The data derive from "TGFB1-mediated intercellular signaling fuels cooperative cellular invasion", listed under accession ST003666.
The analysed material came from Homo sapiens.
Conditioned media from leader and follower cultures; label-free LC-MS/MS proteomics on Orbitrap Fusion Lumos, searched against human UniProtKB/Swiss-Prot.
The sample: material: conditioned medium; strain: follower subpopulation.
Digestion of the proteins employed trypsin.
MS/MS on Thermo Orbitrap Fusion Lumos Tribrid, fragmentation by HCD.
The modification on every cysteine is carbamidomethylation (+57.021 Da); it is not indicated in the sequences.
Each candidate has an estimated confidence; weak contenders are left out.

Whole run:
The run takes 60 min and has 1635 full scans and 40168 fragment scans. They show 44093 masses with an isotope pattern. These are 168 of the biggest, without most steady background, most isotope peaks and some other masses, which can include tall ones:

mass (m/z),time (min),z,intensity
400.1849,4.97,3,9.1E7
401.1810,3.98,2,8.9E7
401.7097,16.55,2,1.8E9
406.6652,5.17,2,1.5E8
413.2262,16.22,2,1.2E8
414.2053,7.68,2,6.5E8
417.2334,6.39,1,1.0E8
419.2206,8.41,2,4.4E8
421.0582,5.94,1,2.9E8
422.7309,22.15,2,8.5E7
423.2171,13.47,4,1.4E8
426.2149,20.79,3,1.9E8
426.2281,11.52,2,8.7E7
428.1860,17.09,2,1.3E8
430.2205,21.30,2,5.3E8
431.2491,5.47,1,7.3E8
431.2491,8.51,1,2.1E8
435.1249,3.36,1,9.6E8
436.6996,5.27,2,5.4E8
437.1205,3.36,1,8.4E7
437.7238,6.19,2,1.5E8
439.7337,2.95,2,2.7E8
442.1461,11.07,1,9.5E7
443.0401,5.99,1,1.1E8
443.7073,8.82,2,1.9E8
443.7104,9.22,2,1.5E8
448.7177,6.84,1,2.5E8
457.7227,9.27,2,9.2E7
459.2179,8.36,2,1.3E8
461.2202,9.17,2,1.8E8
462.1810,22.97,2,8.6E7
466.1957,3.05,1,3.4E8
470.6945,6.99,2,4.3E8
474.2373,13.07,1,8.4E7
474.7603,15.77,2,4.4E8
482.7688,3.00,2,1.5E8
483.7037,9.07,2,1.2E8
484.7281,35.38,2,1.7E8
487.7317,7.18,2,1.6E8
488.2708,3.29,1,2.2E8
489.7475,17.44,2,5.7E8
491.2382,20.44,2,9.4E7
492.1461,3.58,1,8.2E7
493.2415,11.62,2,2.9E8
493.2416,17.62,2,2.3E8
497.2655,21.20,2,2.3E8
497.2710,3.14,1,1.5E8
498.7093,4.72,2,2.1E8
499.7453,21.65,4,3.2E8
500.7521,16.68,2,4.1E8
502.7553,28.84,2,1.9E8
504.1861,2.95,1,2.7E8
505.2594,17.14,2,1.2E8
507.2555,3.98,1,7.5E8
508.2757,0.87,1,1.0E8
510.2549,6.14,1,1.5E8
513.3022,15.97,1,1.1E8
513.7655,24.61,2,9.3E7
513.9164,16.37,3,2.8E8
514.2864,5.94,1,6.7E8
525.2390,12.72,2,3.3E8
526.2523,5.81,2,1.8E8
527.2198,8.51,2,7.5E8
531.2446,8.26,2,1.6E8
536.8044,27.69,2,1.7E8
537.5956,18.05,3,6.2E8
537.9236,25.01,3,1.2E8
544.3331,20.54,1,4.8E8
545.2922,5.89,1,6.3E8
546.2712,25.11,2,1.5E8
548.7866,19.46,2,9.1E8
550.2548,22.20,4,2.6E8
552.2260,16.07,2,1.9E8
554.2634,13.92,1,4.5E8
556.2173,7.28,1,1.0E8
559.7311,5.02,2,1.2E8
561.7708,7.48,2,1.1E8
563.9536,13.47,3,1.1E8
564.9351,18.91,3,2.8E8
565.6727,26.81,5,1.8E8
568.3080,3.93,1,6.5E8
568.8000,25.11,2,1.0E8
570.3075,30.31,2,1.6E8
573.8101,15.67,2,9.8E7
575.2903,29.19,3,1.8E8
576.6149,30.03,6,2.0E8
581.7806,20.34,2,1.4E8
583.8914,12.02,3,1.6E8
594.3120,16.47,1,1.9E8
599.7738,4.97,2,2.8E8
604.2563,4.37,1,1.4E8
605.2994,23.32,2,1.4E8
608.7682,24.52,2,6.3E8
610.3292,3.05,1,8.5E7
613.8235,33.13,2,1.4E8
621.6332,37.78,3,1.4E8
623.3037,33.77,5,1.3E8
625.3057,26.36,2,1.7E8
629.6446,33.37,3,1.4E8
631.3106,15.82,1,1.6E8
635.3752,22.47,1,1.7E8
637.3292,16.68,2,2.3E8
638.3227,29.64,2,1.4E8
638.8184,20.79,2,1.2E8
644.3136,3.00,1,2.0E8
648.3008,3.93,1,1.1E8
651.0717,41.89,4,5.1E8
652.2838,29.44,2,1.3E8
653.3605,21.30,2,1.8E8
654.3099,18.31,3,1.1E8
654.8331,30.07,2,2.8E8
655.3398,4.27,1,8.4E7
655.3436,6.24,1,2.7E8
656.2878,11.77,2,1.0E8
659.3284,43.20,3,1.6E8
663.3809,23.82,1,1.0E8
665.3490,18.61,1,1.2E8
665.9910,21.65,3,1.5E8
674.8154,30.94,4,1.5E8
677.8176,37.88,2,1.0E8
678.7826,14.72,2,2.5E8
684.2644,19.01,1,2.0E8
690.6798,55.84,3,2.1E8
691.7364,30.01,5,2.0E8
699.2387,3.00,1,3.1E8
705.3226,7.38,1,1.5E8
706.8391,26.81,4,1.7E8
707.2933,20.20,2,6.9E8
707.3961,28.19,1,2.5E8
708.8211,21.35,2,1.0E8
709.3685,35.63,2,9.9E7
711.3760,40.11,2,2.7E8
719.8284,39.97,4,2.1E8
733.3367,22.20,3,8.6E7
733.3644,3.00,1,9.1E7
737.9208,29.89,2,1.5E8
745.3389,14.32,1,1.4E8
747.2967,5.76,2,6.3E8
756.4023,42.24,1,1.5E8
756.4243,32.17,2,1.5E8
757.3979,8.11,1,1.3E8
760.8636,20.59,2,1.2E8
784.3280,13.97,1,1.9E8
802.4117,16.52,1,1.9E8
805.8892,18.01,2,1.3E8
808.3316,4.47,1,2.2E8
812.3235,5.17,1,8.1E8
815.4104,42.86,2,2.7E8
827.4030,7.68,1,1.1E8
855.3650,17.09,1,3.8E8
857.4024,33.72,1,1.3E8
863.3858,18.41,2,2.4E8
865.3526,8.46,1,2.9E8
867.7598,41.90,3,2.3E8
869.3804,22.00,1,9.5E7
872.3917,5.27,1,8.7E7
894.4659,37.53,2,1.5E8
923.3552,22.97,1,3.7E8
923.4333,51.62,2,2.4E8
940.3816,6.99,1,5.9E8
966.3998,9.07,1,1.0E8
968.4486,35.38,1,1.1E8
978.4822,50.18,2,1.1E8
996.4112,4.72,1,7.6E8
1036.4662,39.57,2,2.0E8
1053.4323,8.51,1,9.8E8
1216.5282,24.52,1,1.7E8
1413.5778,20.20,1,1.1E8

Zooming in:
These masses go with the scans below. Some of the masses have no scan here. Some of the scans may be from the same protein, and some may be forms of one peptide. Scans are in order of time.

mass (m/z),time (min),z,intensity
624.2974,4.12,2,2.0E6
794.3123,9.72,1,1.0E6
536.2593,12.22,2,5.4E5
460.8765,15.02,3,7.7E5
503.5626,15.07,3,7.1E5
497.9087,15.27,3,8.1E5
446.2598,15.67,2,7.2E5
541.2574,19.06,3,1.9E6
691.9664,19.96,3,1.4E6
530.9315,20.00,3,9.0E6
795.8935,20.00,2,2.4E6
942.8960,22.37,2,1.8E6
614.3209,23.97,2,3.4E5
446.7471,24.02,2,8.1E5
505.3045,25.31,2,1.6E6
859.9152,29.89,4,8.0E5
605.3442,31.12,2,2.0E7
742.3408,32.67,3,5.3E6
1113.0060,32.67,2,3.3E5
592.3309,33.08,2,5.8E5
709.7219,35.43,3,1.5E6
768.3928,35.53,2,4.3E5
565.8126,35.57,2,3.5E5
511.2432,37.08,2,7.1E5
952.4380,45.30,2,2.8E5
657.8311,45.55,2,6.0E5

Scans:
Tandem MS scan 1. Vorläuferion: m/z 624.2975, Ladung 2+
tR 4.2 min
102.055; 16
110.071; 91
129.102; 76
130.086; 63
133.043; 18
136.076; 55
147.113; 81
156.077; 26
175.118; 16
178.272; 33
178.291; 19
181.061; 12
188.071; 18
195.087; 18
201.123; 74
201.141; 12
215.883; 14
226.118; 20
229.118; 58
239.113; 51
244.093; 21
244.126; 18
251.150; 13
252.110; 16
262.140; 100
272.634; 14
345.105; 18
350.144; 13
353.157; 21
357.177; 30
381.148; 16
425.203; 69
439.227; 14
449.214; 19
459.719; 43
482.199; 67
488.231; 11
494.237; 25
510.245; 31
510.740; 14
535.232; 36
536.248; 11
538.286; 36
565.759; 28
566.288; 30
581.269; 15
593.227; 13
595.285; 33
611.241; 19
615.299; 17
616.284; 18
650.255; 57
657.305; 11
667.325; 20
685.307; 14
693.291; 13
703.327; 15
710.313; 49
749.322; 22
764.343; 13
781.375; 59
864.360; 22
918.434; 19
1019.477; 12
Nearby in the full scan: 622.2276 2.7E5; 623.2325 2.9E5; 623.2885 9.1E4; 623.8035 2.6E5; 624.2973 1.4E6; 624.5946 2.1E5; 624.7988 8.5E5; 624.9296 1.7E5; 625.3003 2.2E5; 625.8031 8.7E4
Top hit: VETHNEIYDK (confident)
Peak annotations:
147.11: y1+
262.14: y2+
425.20: y3+
538.29: y4+
667.33: y5+
781.38: y6+
918.43: y7+
459.72: y7++
1019.48: y8+
510.25: y8++
229.12: b2+
581.27: b5+
710.31: b6+
129.10: y1-H2O+
130.09: y1-NH3+
244.13: y2-H2O+
764.34: y6-NH3+
565.76: y9-H2O++
449.21: b4-H2O+
693.29: b6-NH3+
201.12: a2+
615.30: prec-H2O++
239.11: internal TH
244.09: internal NE
252.11: internal HN
353.16: internal THN
357.18: internal NEI
482.20: internal ETHN
494.24: internal HNEI
102.06: immonium E
110.07: immonium H
136.08: immonium Y

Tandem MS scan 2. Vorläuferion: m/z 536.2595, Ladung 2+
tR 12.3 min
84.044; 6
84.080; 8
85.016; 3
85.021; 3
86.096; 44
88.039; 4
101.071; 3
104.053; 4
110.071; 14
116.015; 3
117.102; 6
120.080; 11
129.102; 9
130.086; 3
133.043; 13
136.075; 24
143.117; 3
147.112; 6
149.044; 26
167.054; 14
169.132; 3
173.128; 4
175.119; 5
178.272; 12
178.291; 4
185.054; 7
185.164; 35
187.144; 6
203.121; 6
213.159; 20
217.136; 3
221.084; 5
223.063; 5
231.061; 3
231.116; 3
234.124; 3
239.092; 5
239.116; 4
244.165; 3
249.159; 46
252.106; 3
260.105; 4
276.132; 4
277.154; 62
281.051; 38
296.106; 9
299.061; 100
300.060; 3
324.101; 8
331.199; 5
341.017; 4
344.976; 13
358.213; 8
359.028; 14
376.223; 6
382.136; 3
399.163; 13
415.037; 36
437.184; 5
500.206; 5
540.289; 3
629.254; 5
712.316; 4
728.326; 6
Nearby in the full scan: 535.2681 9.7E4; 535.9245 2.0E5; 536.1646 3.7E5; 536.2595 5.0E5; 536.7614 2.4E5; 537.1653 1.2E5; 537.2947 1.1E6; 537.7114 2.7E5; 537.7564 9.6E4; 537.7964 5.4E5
Top hit: VLMVETHNE (likely)
Peak annotations:
399.16: y3+
500.21: y4+
629.25: y5+
728.33: y6+
213.16: b2+
382.14: y3-NH3+
185.16: a2+
84.04: immonium E-H2O
86.10: immonium L/I
104.05: immonium M
110.07: immonium H

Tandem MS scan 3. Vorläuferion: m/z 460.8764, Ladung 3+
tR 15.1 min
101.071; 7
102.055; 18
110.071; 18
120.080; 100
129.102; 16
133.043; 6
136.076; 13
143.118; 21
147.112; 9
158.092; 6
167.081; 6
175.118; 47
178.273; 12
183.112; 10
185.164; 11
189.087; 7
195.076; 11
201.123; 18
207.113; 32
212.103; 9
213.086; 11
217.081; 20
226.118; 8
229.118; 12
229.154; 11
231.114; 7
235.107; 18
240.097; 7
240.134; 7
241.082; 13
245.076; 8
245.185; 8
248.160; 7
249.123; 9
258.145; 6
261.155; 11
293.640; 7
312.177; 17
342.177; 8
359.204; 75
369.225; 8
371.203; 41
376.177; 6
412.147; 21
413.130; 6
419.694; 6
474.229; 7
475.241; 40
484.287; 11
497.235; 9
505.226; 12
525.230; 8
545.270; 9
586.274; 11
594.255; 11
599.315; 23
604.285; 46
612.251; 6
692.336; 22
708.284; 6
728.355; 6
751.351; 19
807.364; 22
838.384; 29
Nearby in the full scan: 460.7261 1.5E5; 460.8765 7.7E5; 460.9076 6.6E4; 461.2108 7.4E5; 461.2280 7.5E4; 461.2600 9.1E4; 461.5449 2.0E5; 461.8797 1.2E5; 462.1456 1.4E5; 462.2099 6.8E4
Top hit: QEDGISFEYHR (confident)
Peak annotations:
175.12: y1+
312.18: y2+
475.24: y3+
604.29: y4+
751.35: y5+
376.18: y5++
838.38: y6+
419.69: y6++
158.09: y1-NH3+
586.27: y4-H2O+
293.64: y4-H2O++
240.10: b2-H2O+
241.08: b2-NH3+
412.15: b4-H2O+
413.13: b4-NH3+
525.23: b5-H2O+
101.07: a1+
183.11: internal IS-H2O
201.12: internal IS
207.11: internal SF-CO
217.08: internal ED-CO
235.11: internal SF
240.13: internal GIS-H2O
245.08: internal ED
258.15: internal GIS
102.06: immonium E
110.07: immonium H
120.08: immonium F
136.08: immonium Y

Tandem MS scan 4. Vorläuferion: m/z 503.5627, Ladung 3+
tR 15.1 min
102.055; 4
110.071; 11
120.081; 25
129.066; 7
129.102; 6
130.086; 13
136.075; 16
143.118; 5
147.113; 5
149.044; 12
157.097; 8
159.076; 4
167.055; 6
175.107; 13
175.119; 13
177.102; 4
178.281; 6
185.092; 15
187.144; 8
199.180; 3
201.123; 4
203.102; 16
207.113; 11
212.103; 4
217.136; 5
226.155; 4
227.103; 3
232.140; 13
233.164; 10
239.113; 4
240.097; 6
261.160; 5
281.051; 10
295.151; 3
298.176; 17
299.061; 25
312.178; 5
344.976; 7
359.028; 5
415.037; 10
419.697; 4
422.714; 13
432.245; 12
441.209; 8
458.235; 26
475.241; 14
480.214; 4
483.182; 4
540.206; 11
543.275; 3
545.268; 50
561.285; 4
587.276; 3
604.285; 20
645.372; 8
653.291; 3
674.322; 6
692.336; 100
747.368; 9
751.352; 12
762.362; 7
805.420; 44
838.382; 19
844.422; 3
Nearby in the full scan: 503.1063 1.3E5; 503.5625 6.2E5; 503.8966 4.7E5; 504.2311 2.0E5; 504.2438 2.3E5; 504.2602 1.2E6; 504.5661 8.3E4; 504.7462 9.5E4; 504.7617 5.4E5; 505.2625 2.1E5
Compared with scan 3, the neutral mass is about 128.06 Da heavier. The peaks in common include that scan's y1+, y2+, y3+, y4+, y5+, y6+ and y6++.
Top hit: QQEDGISFEYHR (confident)
Peak annotations:
175.12: y1+
312.18: y2+
475.24: y3+
604.29: y4+
751.35: y5+
838.38: y6+
419.70: y6++
295.15: y2-NH3+
239.11: b2-H2O+
240.10: b2-NH3+
483.18: b4-H2O+
540.21: b5-H2O+
653.29: b6-H2O+
102.06: immonium E
110.07: immonium H
120.08: immonium F
136.08: immonium Y

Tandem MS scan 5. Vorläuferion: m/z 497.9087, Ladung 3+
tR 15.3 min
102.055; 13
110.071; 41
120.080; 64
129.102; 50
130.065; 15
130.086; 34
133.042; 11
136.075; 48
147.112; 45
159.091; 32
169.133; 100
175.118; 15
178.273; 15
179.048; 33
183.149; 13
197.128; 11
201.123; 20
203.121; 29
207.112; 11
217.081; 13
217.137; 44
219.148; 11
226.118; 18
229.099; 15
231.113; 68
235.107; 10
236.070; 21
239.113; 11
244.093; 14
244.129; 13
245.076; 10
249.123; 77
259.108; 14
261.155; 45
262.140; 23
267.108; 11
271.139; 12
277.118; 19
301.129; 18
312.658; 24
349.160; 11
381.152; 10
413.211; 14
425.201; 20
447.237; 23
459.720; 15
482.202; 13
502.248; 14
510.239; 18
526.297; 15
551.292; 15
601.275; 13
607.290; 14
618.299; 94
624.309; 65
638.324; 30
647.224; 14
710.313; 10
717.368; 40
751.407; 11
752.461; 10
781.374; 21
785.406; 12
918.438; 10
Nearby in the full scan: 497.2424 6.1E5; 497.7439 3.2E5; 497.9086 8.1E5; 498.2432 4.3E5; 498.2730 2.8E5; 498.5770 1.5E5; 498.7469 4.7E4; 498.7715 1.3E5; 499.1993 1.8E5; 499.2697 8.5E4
Compared with scan 1, this peptide measures about 244.12 Da heavier. Shared peaks include that scan's y1+, y2+, y3+, y6+, y7+, y7++ and y8++.
Top hit: LMVETHNEIYDK (confident)
Peak annotations:
147.11: y1+
262.14: y2+
425.20: y3+
781.37: y6+
918.44: y7+
459.72: y7++
510.24: y8++
624.31: y10++
129.10: y1-H2O+
130.09: y1-NH3+
244.13: y2-H2O+
607.29: b10-NH3++
217.14: a2+
381.15: internal HNE
482.20: internal ETHN
102.06: immonium E
110.07: immonium H
136.08: immonium Y

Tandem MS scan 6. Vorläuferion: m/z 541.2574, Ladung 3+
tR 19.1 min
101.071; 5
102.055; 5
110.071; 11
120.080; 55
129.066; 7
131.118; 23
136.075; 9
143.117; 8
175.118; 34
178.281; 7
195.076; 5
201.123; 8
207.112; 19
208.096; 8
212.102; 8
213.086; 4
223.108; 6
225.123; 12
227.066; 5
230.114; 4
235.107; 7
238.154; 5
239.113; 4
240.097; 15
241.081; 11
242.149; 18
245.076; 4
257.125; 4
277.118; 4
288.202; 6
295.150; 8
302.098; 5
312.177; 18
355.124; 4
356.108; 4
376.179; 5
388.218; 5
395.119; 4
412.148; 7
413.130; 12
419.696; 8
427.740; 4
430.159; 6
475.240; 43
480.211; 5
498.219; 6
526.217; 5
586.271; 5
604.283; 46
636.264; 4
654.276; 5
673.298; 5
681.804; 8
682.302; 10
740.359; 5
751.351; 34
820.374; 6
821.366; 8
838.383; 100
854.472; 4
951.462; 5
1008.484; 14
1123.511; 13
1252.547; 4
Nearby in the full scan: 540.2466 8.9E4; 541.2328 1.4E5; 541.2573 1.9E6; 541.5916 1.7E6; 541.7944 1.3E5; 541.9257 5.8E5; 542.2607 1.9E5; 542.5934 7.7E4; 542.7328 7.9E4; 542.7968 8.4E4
Relative to scan 4, the neutral mass is about 113.08 Da heavier. Recurring here: scan 4's y1+, y2+, y3+, y4+, y5+, y6+ and y6++.
Top hit: LQQEDGISFEYHR (confident)
Peak annotations:
175.12: y1+
312.18: y2+
475.24: y3+
604.28: y4+
751.35: y5+
376.18: y5++
838.38: y6+
419.70: y6++
951.46: y7+
1008.48: y8+
1123.51: y9+
1252.55: y10+
242.15: b2+
295.15: y2-NH3+
586.27: y4-H2O+
820.37: y6-H2O+
681.80: y11-H2O++
682.30: y11-NH3++
225.12: b2-NH3+
654.28: b6-NH3+
201.12: internal IS
207.11: internal SF-CO
227.07: internal ED-H2O
235.11: internal SF
245.08: internal ED
257.13: internal QQ
277.12: internal FE
302.10: internal EDG
430.16: internal QEDG
101.07: immonium Q
102.06: immonium E
110.07: immonium H
120.08: immonium F
136.08: immonium Y

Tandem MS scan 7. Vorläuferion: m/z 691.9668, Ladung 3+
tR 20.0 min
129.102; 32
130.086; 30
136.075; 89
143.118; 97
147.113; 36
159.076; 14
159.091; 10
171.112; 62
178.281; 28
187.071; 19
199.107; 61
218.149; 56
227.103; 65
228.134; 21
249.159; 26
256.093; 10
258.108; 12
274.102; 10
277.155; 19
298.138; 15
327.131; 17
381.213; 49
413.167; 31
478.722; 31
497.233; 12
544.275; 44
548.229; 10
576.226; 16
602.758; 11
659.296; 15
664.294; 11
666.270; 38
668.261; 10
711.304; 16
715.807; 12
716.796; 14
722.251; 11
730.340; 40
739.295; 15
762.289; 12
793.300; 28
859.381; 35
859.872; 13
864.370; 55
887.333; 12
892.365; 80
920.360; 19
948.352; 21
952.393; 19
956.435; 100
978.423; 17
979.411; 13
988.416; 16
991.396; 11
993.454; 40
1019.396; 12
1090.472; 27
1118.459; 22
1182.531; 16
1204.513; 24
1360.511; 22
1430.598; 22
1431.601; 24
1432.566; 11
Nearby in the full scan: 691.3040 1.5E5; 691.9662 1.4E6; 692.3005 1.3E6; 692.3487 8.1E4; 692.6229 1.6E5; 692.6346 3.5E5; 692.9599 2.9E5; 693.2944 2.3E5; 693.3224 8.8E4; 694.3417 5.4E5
Top hit: VAGESAEPEPEPEADYYAK, carrying a sodium ion in place of a proton (+21.982 Da) at an undetermined site (probable)
Peak annotations:
147.11: y1+
218.15: y2+
381.21: y3+
544.28: y4+
659.30: y5+
730.34: y6+
859.38: y7+
956.44: y8+
478.72: y8++
1182.53: y10+
1430.60: y12+
715.81: y12++
952.39: y17++
171.11: b2+
228.13: b3+
892.37: b9+
1118.46: b11+
129.10: y1-H2O+
130.09: y1-NH3+
497.23: b6-H2O+
143.12: a2+
864.37: a9+
1090.47: a11+
159.08: internal SA
187.07: internal GE
199.11: internal EP-CO
227.10: internal EP
256.09: internal GES-H2O
258.11: internal AGE
274.10: internal GES
298.14: internal AEP
327.13: internal YY
413.17: internal PEAD
576.23: internal PEADY
739.30: internal PEADYY
136.08: immonium Y
1431.60: y12+ isotope

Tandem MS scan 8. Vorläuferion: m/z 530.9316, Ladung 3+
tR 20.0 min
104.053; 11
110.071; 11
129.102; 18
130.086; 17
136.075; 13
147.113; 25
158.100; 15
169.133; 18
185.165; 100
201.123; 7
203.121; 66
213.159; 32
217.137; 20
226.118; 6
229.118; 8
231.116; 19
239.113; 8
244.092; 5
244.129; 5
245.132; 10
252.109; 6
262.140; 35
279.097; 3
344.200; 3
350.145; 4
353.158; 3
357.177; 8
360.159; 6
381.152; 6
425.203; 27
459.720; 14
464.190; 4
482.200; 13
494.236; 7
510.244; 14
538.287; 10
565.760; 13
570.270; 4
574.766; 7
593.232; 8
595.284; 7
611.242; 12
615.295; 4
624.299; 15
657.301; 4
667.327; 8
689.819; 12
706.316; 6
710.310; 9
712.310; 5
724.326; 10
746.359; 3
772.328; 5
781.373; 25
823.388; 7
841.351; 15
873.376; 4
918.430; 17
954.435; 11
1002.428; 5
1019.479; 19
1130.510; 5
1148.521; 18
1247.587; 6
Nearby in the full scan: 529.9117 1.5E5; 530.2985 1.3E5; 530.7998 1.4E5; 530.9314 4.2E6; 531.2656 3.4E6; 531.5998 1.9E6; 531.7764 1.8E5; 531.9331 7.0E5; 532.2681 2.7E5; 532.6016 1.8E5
Relative to scan 5, this peptide measures about 99.07 Da heavier. Shared peaks include scan 5's y1+, y2+, y3+, y6+, y7+, y7++, y8++ and y10++.
Top hit: VLMVETHNEIYDK (confident)
Peak annotations:
147.11: y1+
262.14: y2+
425.20: y3+
538.29: y4+
667.33: y5+
781.37: y6+
918.43: y7+
459.72: y7++
1019.48: y8+
510.24: y8++
1148.52: y9+
574.77: y9++
1247.59: y10+
624.30: y10++
689.82: y11++
746.36: y12++
213.16: b2+
344.20: b3+
129.10: y1-H2O+
130.09: y1-NH3+
244.13: y2-H2O+
1130.51: y9-H2O+
565.76: y9-H2O++
615.30: y10-H2O++
185.17: a2+
201.12: internal VE-CO
203.12: internal MV-CO
217.14: internal LM-CO
229.12: internal VE
231.12: internal MV
239.11: internal TH
244.09: internal NE
245.13: internal LM
252.11: internal HN
279.10: internal YD
353.16: internal THN
357.18: internal NEI
360.16: internal MVE
381.15: internal HNE
482.20: internal ETHN
494.24: internal HNEI
104.05: immonium M
110.07: immonium H
136.08: immonium Y

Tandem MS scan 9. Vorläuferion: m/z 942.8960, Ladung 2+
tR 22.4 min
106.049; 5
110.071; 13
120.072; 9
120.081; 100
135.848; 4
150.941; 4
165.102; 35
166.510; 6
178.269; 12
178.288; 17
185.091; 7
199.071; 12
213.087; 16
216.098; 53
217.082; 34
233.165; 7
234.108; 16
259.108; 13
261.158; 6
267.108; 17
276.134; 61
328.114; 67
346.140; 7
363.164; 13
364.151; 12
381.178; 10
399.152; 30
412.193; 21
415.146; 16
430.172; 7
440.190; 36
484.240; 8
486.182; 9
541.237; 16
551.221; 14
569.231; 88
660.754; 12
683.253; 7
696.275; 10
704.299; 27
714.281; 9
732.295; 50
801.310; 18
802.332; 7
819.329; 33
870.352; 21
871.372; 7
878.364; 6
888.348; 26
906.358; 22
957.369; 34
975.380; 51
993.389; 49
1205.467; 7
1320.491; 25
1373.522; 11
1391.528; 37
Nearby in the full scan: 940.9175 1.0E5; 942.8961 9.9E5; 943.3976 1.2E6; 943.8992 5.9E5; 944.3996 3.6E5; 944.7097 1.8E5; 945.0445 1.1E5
Top hit: SGSAHEYSSSPDDAIFQS (confident)
Peak annotations:
106.05: y1+
234.11: y2+
381.18: y3+
440.19: b5+
569.23: b6+
732.30: b7+
819.33: b8+
906.36: b9+
993.39: b10+
1205.47: b12+
1320.49: b13+
660.75: b13++
1391.53: b14+
696.28: b14++
216.10: y2-H2O+
217.08: y2-NH3+
363.16: y3-H2O+
364.15: y3-NH3+
551.22: b6-H2O+
714.28: b7-H2O+
801.31: b8-H2O+
888.35: b9-H2O+
975.38: b10-H2O+
1373.52: b14-H2O+
412.19: a5+
541.24: a6+
704.30: a7+
878.36: a9+
185.09: internal SP
213.09: internal PD
233.17: internal IF-CO
261.16: internal IF
267.11: internal HE
276.13: internal FQ
328.11: internal PDD
399.15: internal PDDA
415.15: internal SPDD
430.17: internal HEY
110.07: immonium H
120.08: immonium F

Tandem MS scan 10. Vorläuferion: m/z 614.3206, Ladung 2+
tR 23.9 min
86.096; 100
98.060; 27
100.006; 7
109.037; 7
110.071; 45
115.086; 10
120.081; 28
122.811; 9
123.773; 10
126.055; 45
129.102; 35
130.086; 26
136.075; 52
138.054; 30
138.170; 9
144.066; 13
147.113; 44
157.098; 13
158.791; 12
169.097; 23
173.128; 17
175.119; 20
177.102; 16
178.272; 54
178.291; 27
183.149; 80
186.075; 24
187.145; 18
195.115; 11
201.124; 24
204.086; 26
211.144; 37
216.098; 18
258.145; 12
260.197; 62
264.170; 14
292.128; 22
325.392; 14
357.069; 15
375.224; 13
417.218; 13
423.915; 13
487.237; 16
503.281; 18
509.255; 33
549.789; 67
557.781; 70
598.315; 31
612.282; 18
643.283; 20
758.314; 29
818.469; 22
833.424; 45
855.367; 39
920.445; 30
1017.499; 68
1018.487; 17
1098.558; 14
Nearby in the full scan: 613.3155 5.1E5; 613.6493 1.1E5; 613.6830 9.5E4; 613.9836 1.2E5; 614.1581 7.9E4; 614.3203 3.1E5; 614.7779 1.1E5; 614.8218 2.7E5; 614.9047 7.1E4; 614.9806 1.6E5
Top hit: LPPSGSWQDLK (confident)
Peak annotations:
147.11: y1+
260.20: y2+
375.22: y3+
503.28: y4+
833.42: y7+
920.45: y8+
1017.50: y9+
509.26: y9++
557.78: y10++
211.14: b2+
129.10: y1-H2O+
130.09: y1-NH3+
183.15: a2+
612.28: internal PPSGSW
643.28: internal PSGSWQ
86.10: immonium L/I

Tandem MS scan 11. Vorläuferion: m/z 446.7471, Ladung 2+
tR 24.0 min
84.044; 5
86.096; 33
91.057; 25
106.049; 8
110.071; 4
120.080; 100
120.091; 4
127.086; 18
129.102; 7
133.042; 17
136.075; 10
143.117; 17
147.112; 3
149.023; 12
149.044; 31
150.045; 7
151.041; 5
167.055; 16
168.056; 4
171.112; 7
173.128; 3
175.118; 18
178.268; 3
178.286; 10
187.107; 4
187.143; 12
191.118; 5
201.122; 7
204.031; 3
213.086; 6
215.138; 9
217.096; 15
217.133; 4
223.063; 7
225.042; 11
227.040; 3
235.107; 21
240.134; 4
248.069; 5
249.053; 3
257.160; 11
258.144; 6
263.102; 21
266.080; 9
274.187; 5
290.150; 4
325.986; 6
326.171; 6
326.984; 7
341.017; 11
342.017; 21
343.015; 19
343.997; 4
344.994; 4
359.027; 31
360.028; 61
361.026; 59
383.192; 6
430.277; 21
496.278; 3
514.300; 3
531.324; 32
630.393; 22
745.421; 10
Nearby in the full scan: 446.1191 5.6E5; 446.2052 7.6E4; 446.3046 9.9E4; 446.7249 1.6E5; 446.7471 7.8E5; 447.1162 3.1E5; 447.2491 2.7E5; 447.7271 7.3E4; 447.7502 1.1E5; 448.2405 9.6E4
Top hit: FDVTGVVR (confident)
Peak annotations:
175.12: y1+
274.19: y2+
430.28: y4+
531.32: y5+
630.39: y6+
745.42: y7+
263.10: b2+
257.16: y2-NH3+
514.30: y5-NH3+
235.11: a2+
240.13: internal VTG-H2O
258.14: internal VTG
120.08: immonium F

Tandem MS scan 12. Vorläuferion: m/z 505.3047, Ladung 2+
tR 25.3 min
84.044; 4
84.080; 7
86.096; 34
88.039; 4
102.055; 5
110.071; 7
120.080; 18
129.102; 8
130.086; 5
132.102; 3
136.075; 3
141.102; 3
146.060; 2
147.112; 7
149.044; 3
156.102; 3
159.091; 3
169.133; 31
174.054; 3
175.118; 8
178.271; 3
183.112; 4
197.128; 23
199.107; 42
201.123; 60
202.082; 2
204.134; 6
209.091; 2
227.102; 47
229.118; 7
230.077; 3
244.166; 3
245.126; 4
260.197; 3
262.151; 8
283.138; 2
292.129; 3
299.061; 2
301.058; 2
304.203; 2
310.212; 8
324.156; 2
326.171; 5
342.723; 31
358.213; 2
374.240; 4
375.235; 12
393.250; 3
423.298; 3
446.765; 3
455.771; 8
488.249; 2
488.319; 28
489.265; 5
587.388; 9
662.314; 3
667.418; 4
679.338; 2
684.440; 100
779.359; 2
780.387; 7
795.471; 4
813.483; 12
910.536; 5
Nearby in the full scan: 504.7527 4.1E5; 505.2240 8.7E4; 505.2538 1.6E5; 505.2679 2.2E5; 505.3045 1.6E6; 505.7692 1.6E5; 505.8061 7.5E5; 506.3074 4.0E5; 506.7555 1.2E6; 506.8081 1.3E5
Top hit: VPEPVLLSR (confident)
Peak annotations:
175.12: y1+
262.15: y2+
375.24: y3+
488.32: y4+
587.39: y5+
684.44: y6+
342.72: y6++
813.48: y7+
910.54: y8+
455.77: y8++
197.13: b2+
326.17: b3+
245.13: y2-NH3+
667.42: y6-NH3+
795.47: y7-H2O+
446.77: y8-H2O++
169.13: a2+
183.11: internal LS-H2O
199.11: internal PE-CO
201.12: internal LS
209.09: internal PE-H2O
227.10: internal PE
310.21: internal PVL
324.16: internal PEP
423.30: internal PVLL
84.04: immonium E-H2O
86.10: immonium L/I
102.06: immonium E

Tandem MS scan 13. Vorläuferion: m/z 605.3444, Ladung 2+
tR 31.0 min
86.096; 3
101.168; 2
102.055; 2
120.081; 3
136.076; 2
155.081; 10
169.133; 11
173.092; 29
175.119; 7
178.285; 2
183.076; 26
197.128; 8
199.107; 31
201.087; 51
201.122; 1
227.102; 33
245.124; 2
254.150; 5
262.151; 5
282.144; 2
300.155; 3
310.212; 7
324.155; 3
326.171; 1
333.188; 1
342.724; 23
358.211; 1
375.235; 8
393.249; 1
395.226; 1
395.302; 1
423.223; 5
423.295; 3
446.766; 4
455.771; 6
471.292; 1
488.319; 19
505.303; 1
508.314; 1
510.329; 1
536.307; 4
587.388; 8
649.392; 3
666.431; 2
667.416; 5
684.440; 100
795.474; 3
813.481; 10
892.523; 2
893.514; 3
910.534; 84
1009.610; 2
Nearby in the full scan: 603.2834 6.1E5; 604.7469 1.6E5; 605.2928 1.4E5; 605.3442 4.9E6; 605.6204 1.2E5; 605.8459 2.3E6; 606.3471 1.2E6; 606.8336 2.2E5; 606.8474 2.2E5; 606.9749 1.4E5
Against scan 12, the neutral mass is about 200.08 Da heavier. Shared peaks include that scan's y3+, y4+, y5+, y6+, y6++, y7+, y8+ and y8++.
Top hit: EAVPEPVLLSR (confident)
Peak annotations:
175.12: y1+
262.15: y2+
375.24: y3+
488.32: y4+
587.39: y5+
684.44: y6+
342.72: y6++
813.48: y7+
910.53: y8+
455.77: y8++
1009.61: y9+
505.30: y9++
201.09: b2+
300.16: b3+
245.12: y2-NH3+
358.21: y3-NH3+
471.29: y4-NH3+
666.43: y6-H2O+
667.42: y6-NH3+
795.47: y7-H2O+
892.52: y8-H2O+
893.51: y8-NH3+
446.77: y8-H2O++
183.08: b2-H2O+
282.14: b3-H2O+
102.06: a1+
173.09: a2+
169.13: internal VP-CO
197.13: internal VP
199.11: internal PE-CO
201.12: internal LS
227.10: internal PE
310.21: internal PVL
324.16: internal PEP
326.17: internal VPE
423.22: internal VPEP
423.30: internal PVLL
510.33: internal PVLLS
536.31: internal PEPVL
649.39: internal PEPVLL
86.10: immonium L/I

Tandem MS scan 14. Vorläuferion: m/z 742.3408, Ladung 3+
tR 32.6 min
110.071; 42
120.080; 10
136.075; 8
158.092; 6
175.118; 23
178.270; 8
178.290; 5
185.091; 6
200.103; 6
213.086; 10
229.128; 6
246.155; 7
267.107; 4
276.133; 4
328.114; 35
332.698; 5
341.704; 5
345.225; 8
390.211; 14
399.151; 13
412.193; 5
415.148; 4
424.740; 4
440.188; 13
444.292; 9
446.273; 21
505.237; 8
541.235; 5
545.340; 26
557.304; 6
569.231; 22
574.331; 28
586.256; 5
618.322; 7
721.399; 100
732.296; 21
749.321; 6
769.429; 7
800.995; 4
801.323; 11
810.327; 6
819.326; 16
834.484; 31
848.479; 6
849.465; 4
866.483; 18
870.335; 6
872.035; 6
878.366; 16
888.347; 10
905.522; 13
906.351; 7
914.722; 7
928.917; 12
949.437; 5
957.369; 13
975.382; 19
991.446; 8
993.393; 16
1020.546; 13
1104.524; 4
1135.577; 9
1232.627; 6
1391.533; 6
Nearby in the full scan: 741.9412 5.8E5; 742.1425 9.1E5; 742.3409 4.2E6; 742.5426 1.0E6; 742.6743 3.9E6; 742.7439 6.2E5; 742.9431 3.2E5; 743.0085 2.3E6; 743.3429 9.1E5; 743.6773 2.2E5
Compared with scan 9, the neutral mass is about 340.22 Da heavier. The peaks in common include scan 9's b5+, b6+, b7+, b8+, b9+, b10+ and b14+. Shifted by that mass: scan 9's y1+ to 446.27 (y4+ here), y2+ to 574.33 (y5+ here), y3+ to 721.40 (y6+ here).
Top hit: SGSAHEYSSSPDDAIFQSLAR (confident)
Peak annotations:
175.12: y1+
246.16: y2+
446.27: y4+
574.33: y5+
721.40: y6+
834.48: y7+
905.52: y8+
1020.55: y9+
1135.58: y10+
1232.63: y11+
440.19: b5+
569.23: b6+
732.30: b7+
819.33: b8+
906.35: b9+
993.39: b10+
1391.53: b14+
158.09: y1-NH3+
229.13: y2-NH3+
557.30: y5-NH3+
801.32: b8-H2O+
888.35: b9-H2O+
975.38: b10-H2O+
412.19: a5+
541.24: a6+
878.37: a9+
185.09: internal SP
213.09: internal PD
267.11: internal HE
276.13: internal FQ
328.11: internal PDD
399.15: internal PDDA
415.15: internal SPDD
110.07: immonium H
120.08: immonium F
136.08: immonium Y

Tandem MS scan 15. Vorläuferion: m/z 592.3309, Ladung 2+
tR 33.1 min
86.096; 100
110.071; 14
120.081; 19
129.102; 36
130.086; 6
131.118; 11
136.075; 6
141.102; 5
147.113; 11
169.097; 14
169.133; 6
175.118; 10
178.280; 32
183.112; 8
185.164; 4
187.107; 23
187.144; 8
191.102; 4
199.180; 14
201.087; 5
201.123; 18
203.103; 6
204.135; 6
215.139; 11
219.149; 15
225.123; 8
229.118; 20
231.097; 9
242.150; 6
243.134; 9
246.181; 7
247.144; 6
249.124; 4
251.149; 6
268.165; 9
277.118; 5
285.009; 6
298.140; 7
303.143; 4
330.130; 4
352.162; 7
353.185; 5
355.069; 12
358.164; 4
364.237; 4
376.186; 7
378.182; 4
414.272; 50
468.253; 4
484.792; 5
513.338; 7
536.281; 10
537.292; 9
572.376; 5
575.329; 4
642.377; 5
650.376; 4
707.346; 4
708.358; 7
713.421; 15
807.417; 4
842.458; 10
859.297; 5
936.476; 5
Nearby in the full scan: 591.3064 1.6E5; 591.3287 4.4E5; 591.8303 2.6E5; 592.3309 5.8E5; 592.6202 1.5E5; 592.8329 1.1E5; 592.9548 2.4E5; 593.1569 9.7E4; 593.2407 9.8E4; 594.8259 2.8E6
Top hit: LDIEAEVPAVK (confident)
Peak annotations:
147.11: y1+
246.18: y2+
414.27: y4+
513.34: y5+
642.38: y6+
713.42: y7+
842.46: y8+
229.12: b2+
129.10: y1-H2O+
130.09: y1-NH3+
201.12: a2+
268.17: internal VPA
330.13: internal EAE
86.10: immonium L/I

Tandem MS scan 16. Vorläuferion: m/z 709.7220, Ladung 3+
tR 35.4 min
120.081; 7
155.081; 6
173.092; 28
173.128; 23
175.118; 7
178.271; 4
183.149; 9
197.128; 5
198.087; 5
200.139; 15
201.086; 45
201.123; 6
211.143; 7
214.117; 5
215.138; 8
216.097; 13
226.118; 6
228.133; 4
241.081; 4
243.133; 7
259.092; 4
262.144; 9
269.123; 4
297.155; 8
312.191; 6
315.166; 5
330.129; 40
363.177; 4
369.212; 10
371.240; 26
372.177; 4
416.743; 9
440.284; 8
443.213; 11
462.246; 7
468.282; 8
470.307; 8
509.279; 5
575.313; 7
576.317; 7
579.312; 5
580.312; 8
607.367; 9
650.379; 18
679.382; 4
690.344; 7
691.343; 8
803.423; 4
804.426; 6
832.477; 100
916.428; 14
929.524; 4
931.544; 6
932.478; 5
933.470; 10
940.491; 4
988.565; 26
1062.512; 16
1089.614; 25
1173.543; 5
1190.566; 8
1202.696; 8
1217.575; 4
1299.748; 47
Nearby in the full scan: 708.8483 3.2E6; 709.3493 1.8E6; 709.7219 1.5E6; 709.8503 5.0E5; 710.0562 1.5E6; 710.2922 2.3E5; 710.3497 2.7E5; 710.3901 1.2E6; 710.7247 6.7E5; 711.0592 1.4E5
Top hit: AEELVNTAPLTGVPQHVPVR (confident)
Peak annotations:
175.12: y1+
371.24: y3+
470.31: y4+
607.37: y5+
832.48: y7+
416.74: y7++
931.54: y8+
988.57: y9+
1089.61: y10+
1202.70: y11+
1299.75: y12+
650.38: y12++
201.09: b2+
330.13: b3+
443.21: b4+
173.09: a2+
183.15: internal PL-CO
197.13: internal VP
198.09: internal NT-H2O
211.14: internal PL
214.12: internal VN
215.14: internal LT
216.10: internal NT
226.12: internal PQ
241.08: internal EE-H2O
243.13: internal EL
259.09: internal EE
297.16: internal VNT-H2O
312.19: internal PLT
315.17: internal VNT
363.18: internal PQH
369.21: internal PLTG
372.18: internal EEL
462.25: internal VPQH
468.28: internal PLTGV

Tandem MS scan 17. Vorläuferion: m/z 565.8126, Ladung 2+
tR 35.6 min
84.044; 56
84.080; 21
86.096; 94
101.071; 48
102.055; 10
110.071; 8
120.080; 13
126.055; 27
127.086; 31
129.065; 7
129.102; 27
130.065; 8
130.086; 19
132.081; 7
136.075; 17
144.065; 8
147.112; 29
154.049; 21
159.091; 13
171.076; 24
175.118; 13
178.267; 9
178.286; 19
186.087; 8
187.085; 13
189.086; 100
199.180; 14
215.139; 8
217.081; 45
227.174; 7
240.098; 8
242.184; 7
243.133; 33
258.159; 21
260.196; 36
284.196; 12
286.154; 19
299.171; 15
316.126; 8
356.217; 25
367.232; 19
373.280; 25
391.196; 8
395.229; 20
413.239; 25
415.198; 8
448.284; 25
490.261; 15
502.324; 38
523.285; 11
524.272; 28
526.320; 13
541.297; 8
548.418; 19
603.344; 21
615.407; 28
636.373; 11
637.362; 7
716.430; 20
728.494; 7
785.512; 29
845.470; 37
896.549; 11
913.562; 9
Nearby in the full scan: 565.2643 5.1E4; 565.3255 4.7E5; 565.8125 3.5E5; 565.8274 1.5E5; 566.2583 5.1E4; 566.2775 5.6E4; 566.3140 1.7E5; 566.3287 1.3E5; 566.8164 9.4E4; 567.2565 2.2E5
Top hit: VWEILVSER (probable)
Peak annotations:
175.12: y1+
391.20: y3+
490.26: y4+
603.34: y5+
716.43: y6+
845.47: y7+
286.15: b2+
415.20: b3+
258.16: a2+
84.04: immonium E-H2O
86.10: immonium L/I
102.06: immonium E
159.09: immonium W

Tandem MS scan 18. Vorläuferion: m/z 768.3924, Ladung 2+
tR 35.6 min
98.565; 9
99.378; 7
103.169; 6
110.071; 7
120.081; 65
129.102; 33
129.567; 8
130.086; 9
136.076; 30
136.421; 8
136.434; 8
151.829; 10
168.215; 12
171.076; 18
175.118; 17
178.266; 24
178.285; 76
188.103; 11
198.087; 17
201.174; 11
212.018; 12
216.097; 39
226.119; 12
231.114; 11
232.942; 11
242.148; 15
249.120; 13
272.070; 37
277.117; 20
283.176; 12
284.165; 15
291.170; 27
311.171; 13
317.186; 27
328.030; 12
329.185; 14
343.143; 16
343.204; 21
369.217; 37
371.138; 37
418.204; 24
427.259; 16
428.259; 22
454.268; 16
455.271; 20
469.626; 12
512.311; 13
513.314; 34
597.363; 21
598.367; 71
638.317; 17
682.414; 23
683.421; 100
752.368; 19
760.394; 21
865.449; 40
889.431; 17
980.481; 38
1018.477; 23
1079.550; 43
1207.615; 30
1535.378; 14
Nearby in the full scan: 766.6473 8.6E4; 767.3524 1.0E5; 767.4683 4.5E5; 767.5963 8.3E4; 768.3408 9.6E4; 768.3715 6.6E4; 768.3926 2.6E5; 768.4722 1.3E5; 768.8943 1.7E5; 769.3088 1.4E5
Top hit: NTLQVDINGFTTGR (confident)
Peak annotations:
175.12: y1+
638.32: y6+
752.37: y7+
865.45: y8+
980.48: y9+
1079.55: y10+
1207.62: y11+
216.10: b2+
329.19: b3+
198.09: b2-H2O+
311.17: b3-H2O+
188.10: a2+
120.08: immonium F

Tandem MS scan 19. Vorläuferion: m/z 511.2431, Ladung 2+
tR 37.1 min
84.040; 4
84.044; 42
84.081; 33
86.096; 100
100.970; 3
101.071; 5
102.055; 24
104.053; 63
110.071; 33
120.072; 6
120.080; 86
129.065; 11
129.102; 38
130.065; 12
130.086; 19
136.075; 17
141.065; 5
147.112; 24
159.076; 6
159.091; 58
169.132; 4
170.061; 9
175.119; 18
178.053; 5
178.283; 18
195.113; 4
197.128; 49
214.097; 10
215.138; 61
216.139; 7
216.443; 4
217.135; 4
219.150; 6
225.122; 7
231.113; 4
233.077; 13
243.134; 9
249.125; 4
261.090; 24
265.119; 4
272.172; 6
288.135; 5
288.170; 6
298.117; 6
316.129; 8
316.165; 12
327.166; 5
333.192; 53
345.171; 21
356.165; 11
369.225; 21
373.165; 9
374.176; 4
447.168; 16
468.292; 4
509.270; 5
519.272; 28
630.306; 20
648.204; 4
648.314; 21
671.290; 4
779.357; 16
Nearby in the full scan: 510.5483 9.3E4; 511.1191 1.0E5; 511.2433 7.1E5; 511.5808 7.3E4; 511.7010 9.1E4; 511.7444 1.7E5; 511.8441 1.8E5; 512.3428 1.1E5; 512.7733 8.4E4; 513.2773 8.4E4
Top hit: ELMEWWK (confident)
Peak annotations:
147.11: y1+
333.19: y2+
519.27: y3+
648.31: y4+
779.36: y5+
243.13: b2+
374.18: b3+
129.10: y1-H2O+
130.09: y1-NH3+
316.17: y2-NH3+
630.31: y4-H2O+
225.12: b2-H2O+
356.17: b3-H2O+
671.29: b5-H2O+
102.06: a1+
215.14: a2+
261.09: internal ME
288.14: internal EW-CO
298.12: internal EW-H2O
316.13: internal EW
345.17: internal WW-CO
373.17: internal WW
447.17: internal MEW
84.04: immonium E-H2O
84.08: immonium K-NH3
86.10: immonium L/I
104.05: immonium M
159.09: immonium W

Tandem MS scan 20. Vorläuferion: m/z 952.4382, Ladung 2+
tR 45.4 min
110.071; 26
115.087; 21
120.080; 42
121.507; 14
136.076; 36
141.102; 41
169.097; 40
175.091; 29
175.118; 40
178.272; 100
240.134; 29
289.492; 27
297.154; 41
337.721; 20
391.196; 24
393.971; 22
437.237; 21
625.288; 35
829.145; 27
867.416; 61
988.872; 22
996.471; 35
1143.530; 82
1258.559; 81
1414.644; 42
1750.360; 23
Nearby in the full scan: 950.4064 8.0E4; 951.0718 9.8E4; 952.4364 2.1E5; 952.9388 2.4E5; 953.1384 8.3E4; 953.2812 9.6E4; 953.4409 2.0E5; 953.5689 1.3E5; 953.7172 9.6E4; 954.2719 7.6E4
Top hit: YSPAAGVDFELESFSER (confident)
Peak annotations:
175.12: y1+
391.20: y3+
625.29: y5+
867.42: y7+
996.47: y8+
1143.53: y9+
1258.56: y10+
1414.64: y12+
141.10: internal PA-CO
169.10: internal PA
240.13: internal PAA
297.15: internal PAAG
120.08: immonium F
136.08: immonium Y

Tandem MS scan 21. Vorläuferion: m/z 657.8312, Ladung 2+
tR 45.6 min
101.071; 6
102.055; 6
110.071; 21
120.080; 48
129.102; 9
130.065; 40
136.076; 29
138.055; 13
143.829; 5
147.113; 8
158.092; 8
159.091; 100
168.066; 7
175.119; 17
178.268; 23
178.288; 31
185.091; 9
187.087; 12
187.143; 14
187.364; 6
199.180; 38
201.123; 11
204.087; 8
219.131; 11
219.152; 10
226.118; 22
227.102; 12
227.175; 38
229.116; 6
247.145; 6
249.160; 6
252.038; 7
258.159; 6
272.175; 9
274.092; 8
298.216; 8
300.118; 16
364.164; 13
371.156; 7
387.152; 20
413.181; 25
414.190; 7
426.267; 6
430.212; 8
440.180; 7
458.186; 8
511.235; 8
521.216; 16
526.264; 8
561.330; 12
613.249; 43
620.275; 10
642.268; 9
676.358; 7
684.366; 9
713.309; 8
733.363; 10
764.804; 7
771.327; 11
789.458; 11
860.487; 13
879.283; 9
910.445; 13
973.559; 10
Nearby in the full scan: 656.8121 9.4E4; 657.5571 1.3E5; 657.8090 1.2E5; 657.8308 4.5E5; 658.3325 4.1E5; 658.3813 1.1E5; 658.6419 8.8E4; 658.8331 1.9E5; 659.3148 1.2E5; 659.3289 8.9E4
Top hit: LLAPSDSPEWLS (possible)
Peak annotations:
219.13: y2+
227.18: b2+
298.22: b3+
684.37: b7+
910.45: b9+
201.12: y2-H2O+
199.18: a2+
300.12: internal PSD
371.16: internal APSD
387.15: internal PSDS
413.18: internal PEW
526.26: internal PEWL
613.25: internal PSDSPE
102.06: immonium E
159.09: immonium W

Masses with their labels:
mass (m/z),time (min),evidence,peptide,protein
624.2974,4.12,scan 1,VETHNEIYDK,TGFB1
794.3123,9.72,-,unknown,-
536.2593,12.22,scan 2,VLMVETHNE (uncertain),"TGFB1, if the peptide is right"
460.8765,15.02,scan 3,QEDGISFEYHR,CPE
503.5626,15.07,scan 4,QQEDGISFEYHR,CPE
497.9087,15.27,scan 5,LMVETHNEIYDK,TGFB1
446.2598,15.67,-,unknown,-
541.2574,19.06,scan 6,LQQEDGISFEYHR,CPE
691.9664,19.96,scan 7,VAGESAEPEPEPEADYYAK + a sodium ion in place of a proton (+21.982 Da) (site open),TGFB1
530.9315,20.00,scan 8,VLMVETHNEIYDK,TGFB1
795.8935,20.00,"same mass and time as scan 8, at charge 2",VLMVETHNEIYDK,TGFB1
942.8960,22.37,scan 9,SGSAHEYSSSPDDAIFQS,CPE
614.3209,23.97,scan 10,LPPSGSWQDLK,SRSF1 (or a close relative)
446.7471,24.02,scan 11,FDVTGVVR,TGFB1
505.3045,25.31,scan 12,VPEPVLLSR,TGFB1
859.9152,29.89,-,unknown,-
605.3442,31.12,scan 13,EAVPEPVLLSR,TGFB1
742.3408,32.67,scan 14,SGSAHEYSSSPDDAIFQSLAR,CPE
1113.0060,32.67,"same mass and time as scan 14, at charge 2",SGSAHEYSSSPDDAIFQSLAR,CPE
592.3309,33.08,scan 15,LDIEAEVPAVK,CCT8
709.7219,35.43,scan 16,AEELVNTAPLTGVPQHVPVR,TMEM132A
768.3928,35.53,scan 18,NTLQVDINGFTTGR,TGFB1
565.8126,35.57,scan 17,VWEILVSER,TMEM132A
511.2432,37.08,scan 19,ELMEWWK,CPE
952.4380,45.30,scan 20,YSPAAGVDFELESFSER,CPE
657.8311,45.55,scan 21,LLAPSDSPEWLS (uncertain),"TGFB1, if the peptide is right"

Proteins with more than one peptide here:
- Scans 1, 5, 7, 8, 11, 12, 13 and 18: 8 peptides of Transforming growth factor beta-1 proprotein (TGFB1, P01137). These scans cover residues 88-106, 111-123, 142-152, 198-205 and 230-243 of its 390 residues. Scans 2 and 21 may belong here too.
- Scans 3, 4, 6, 9, 14, 19 and 20: 7 peptides of Carboxypeptidase E (CPE, P16870). These scans cover residues 43-55, 263-283, 439-455 and 462-468 of its 476 residues.
- Scans 16 and 17: 2 peptides of Transmembrane protein 132A (TMEM132A, Q24JP5). These scans cover residues 386-394 and 405-424 of its 1023 residues.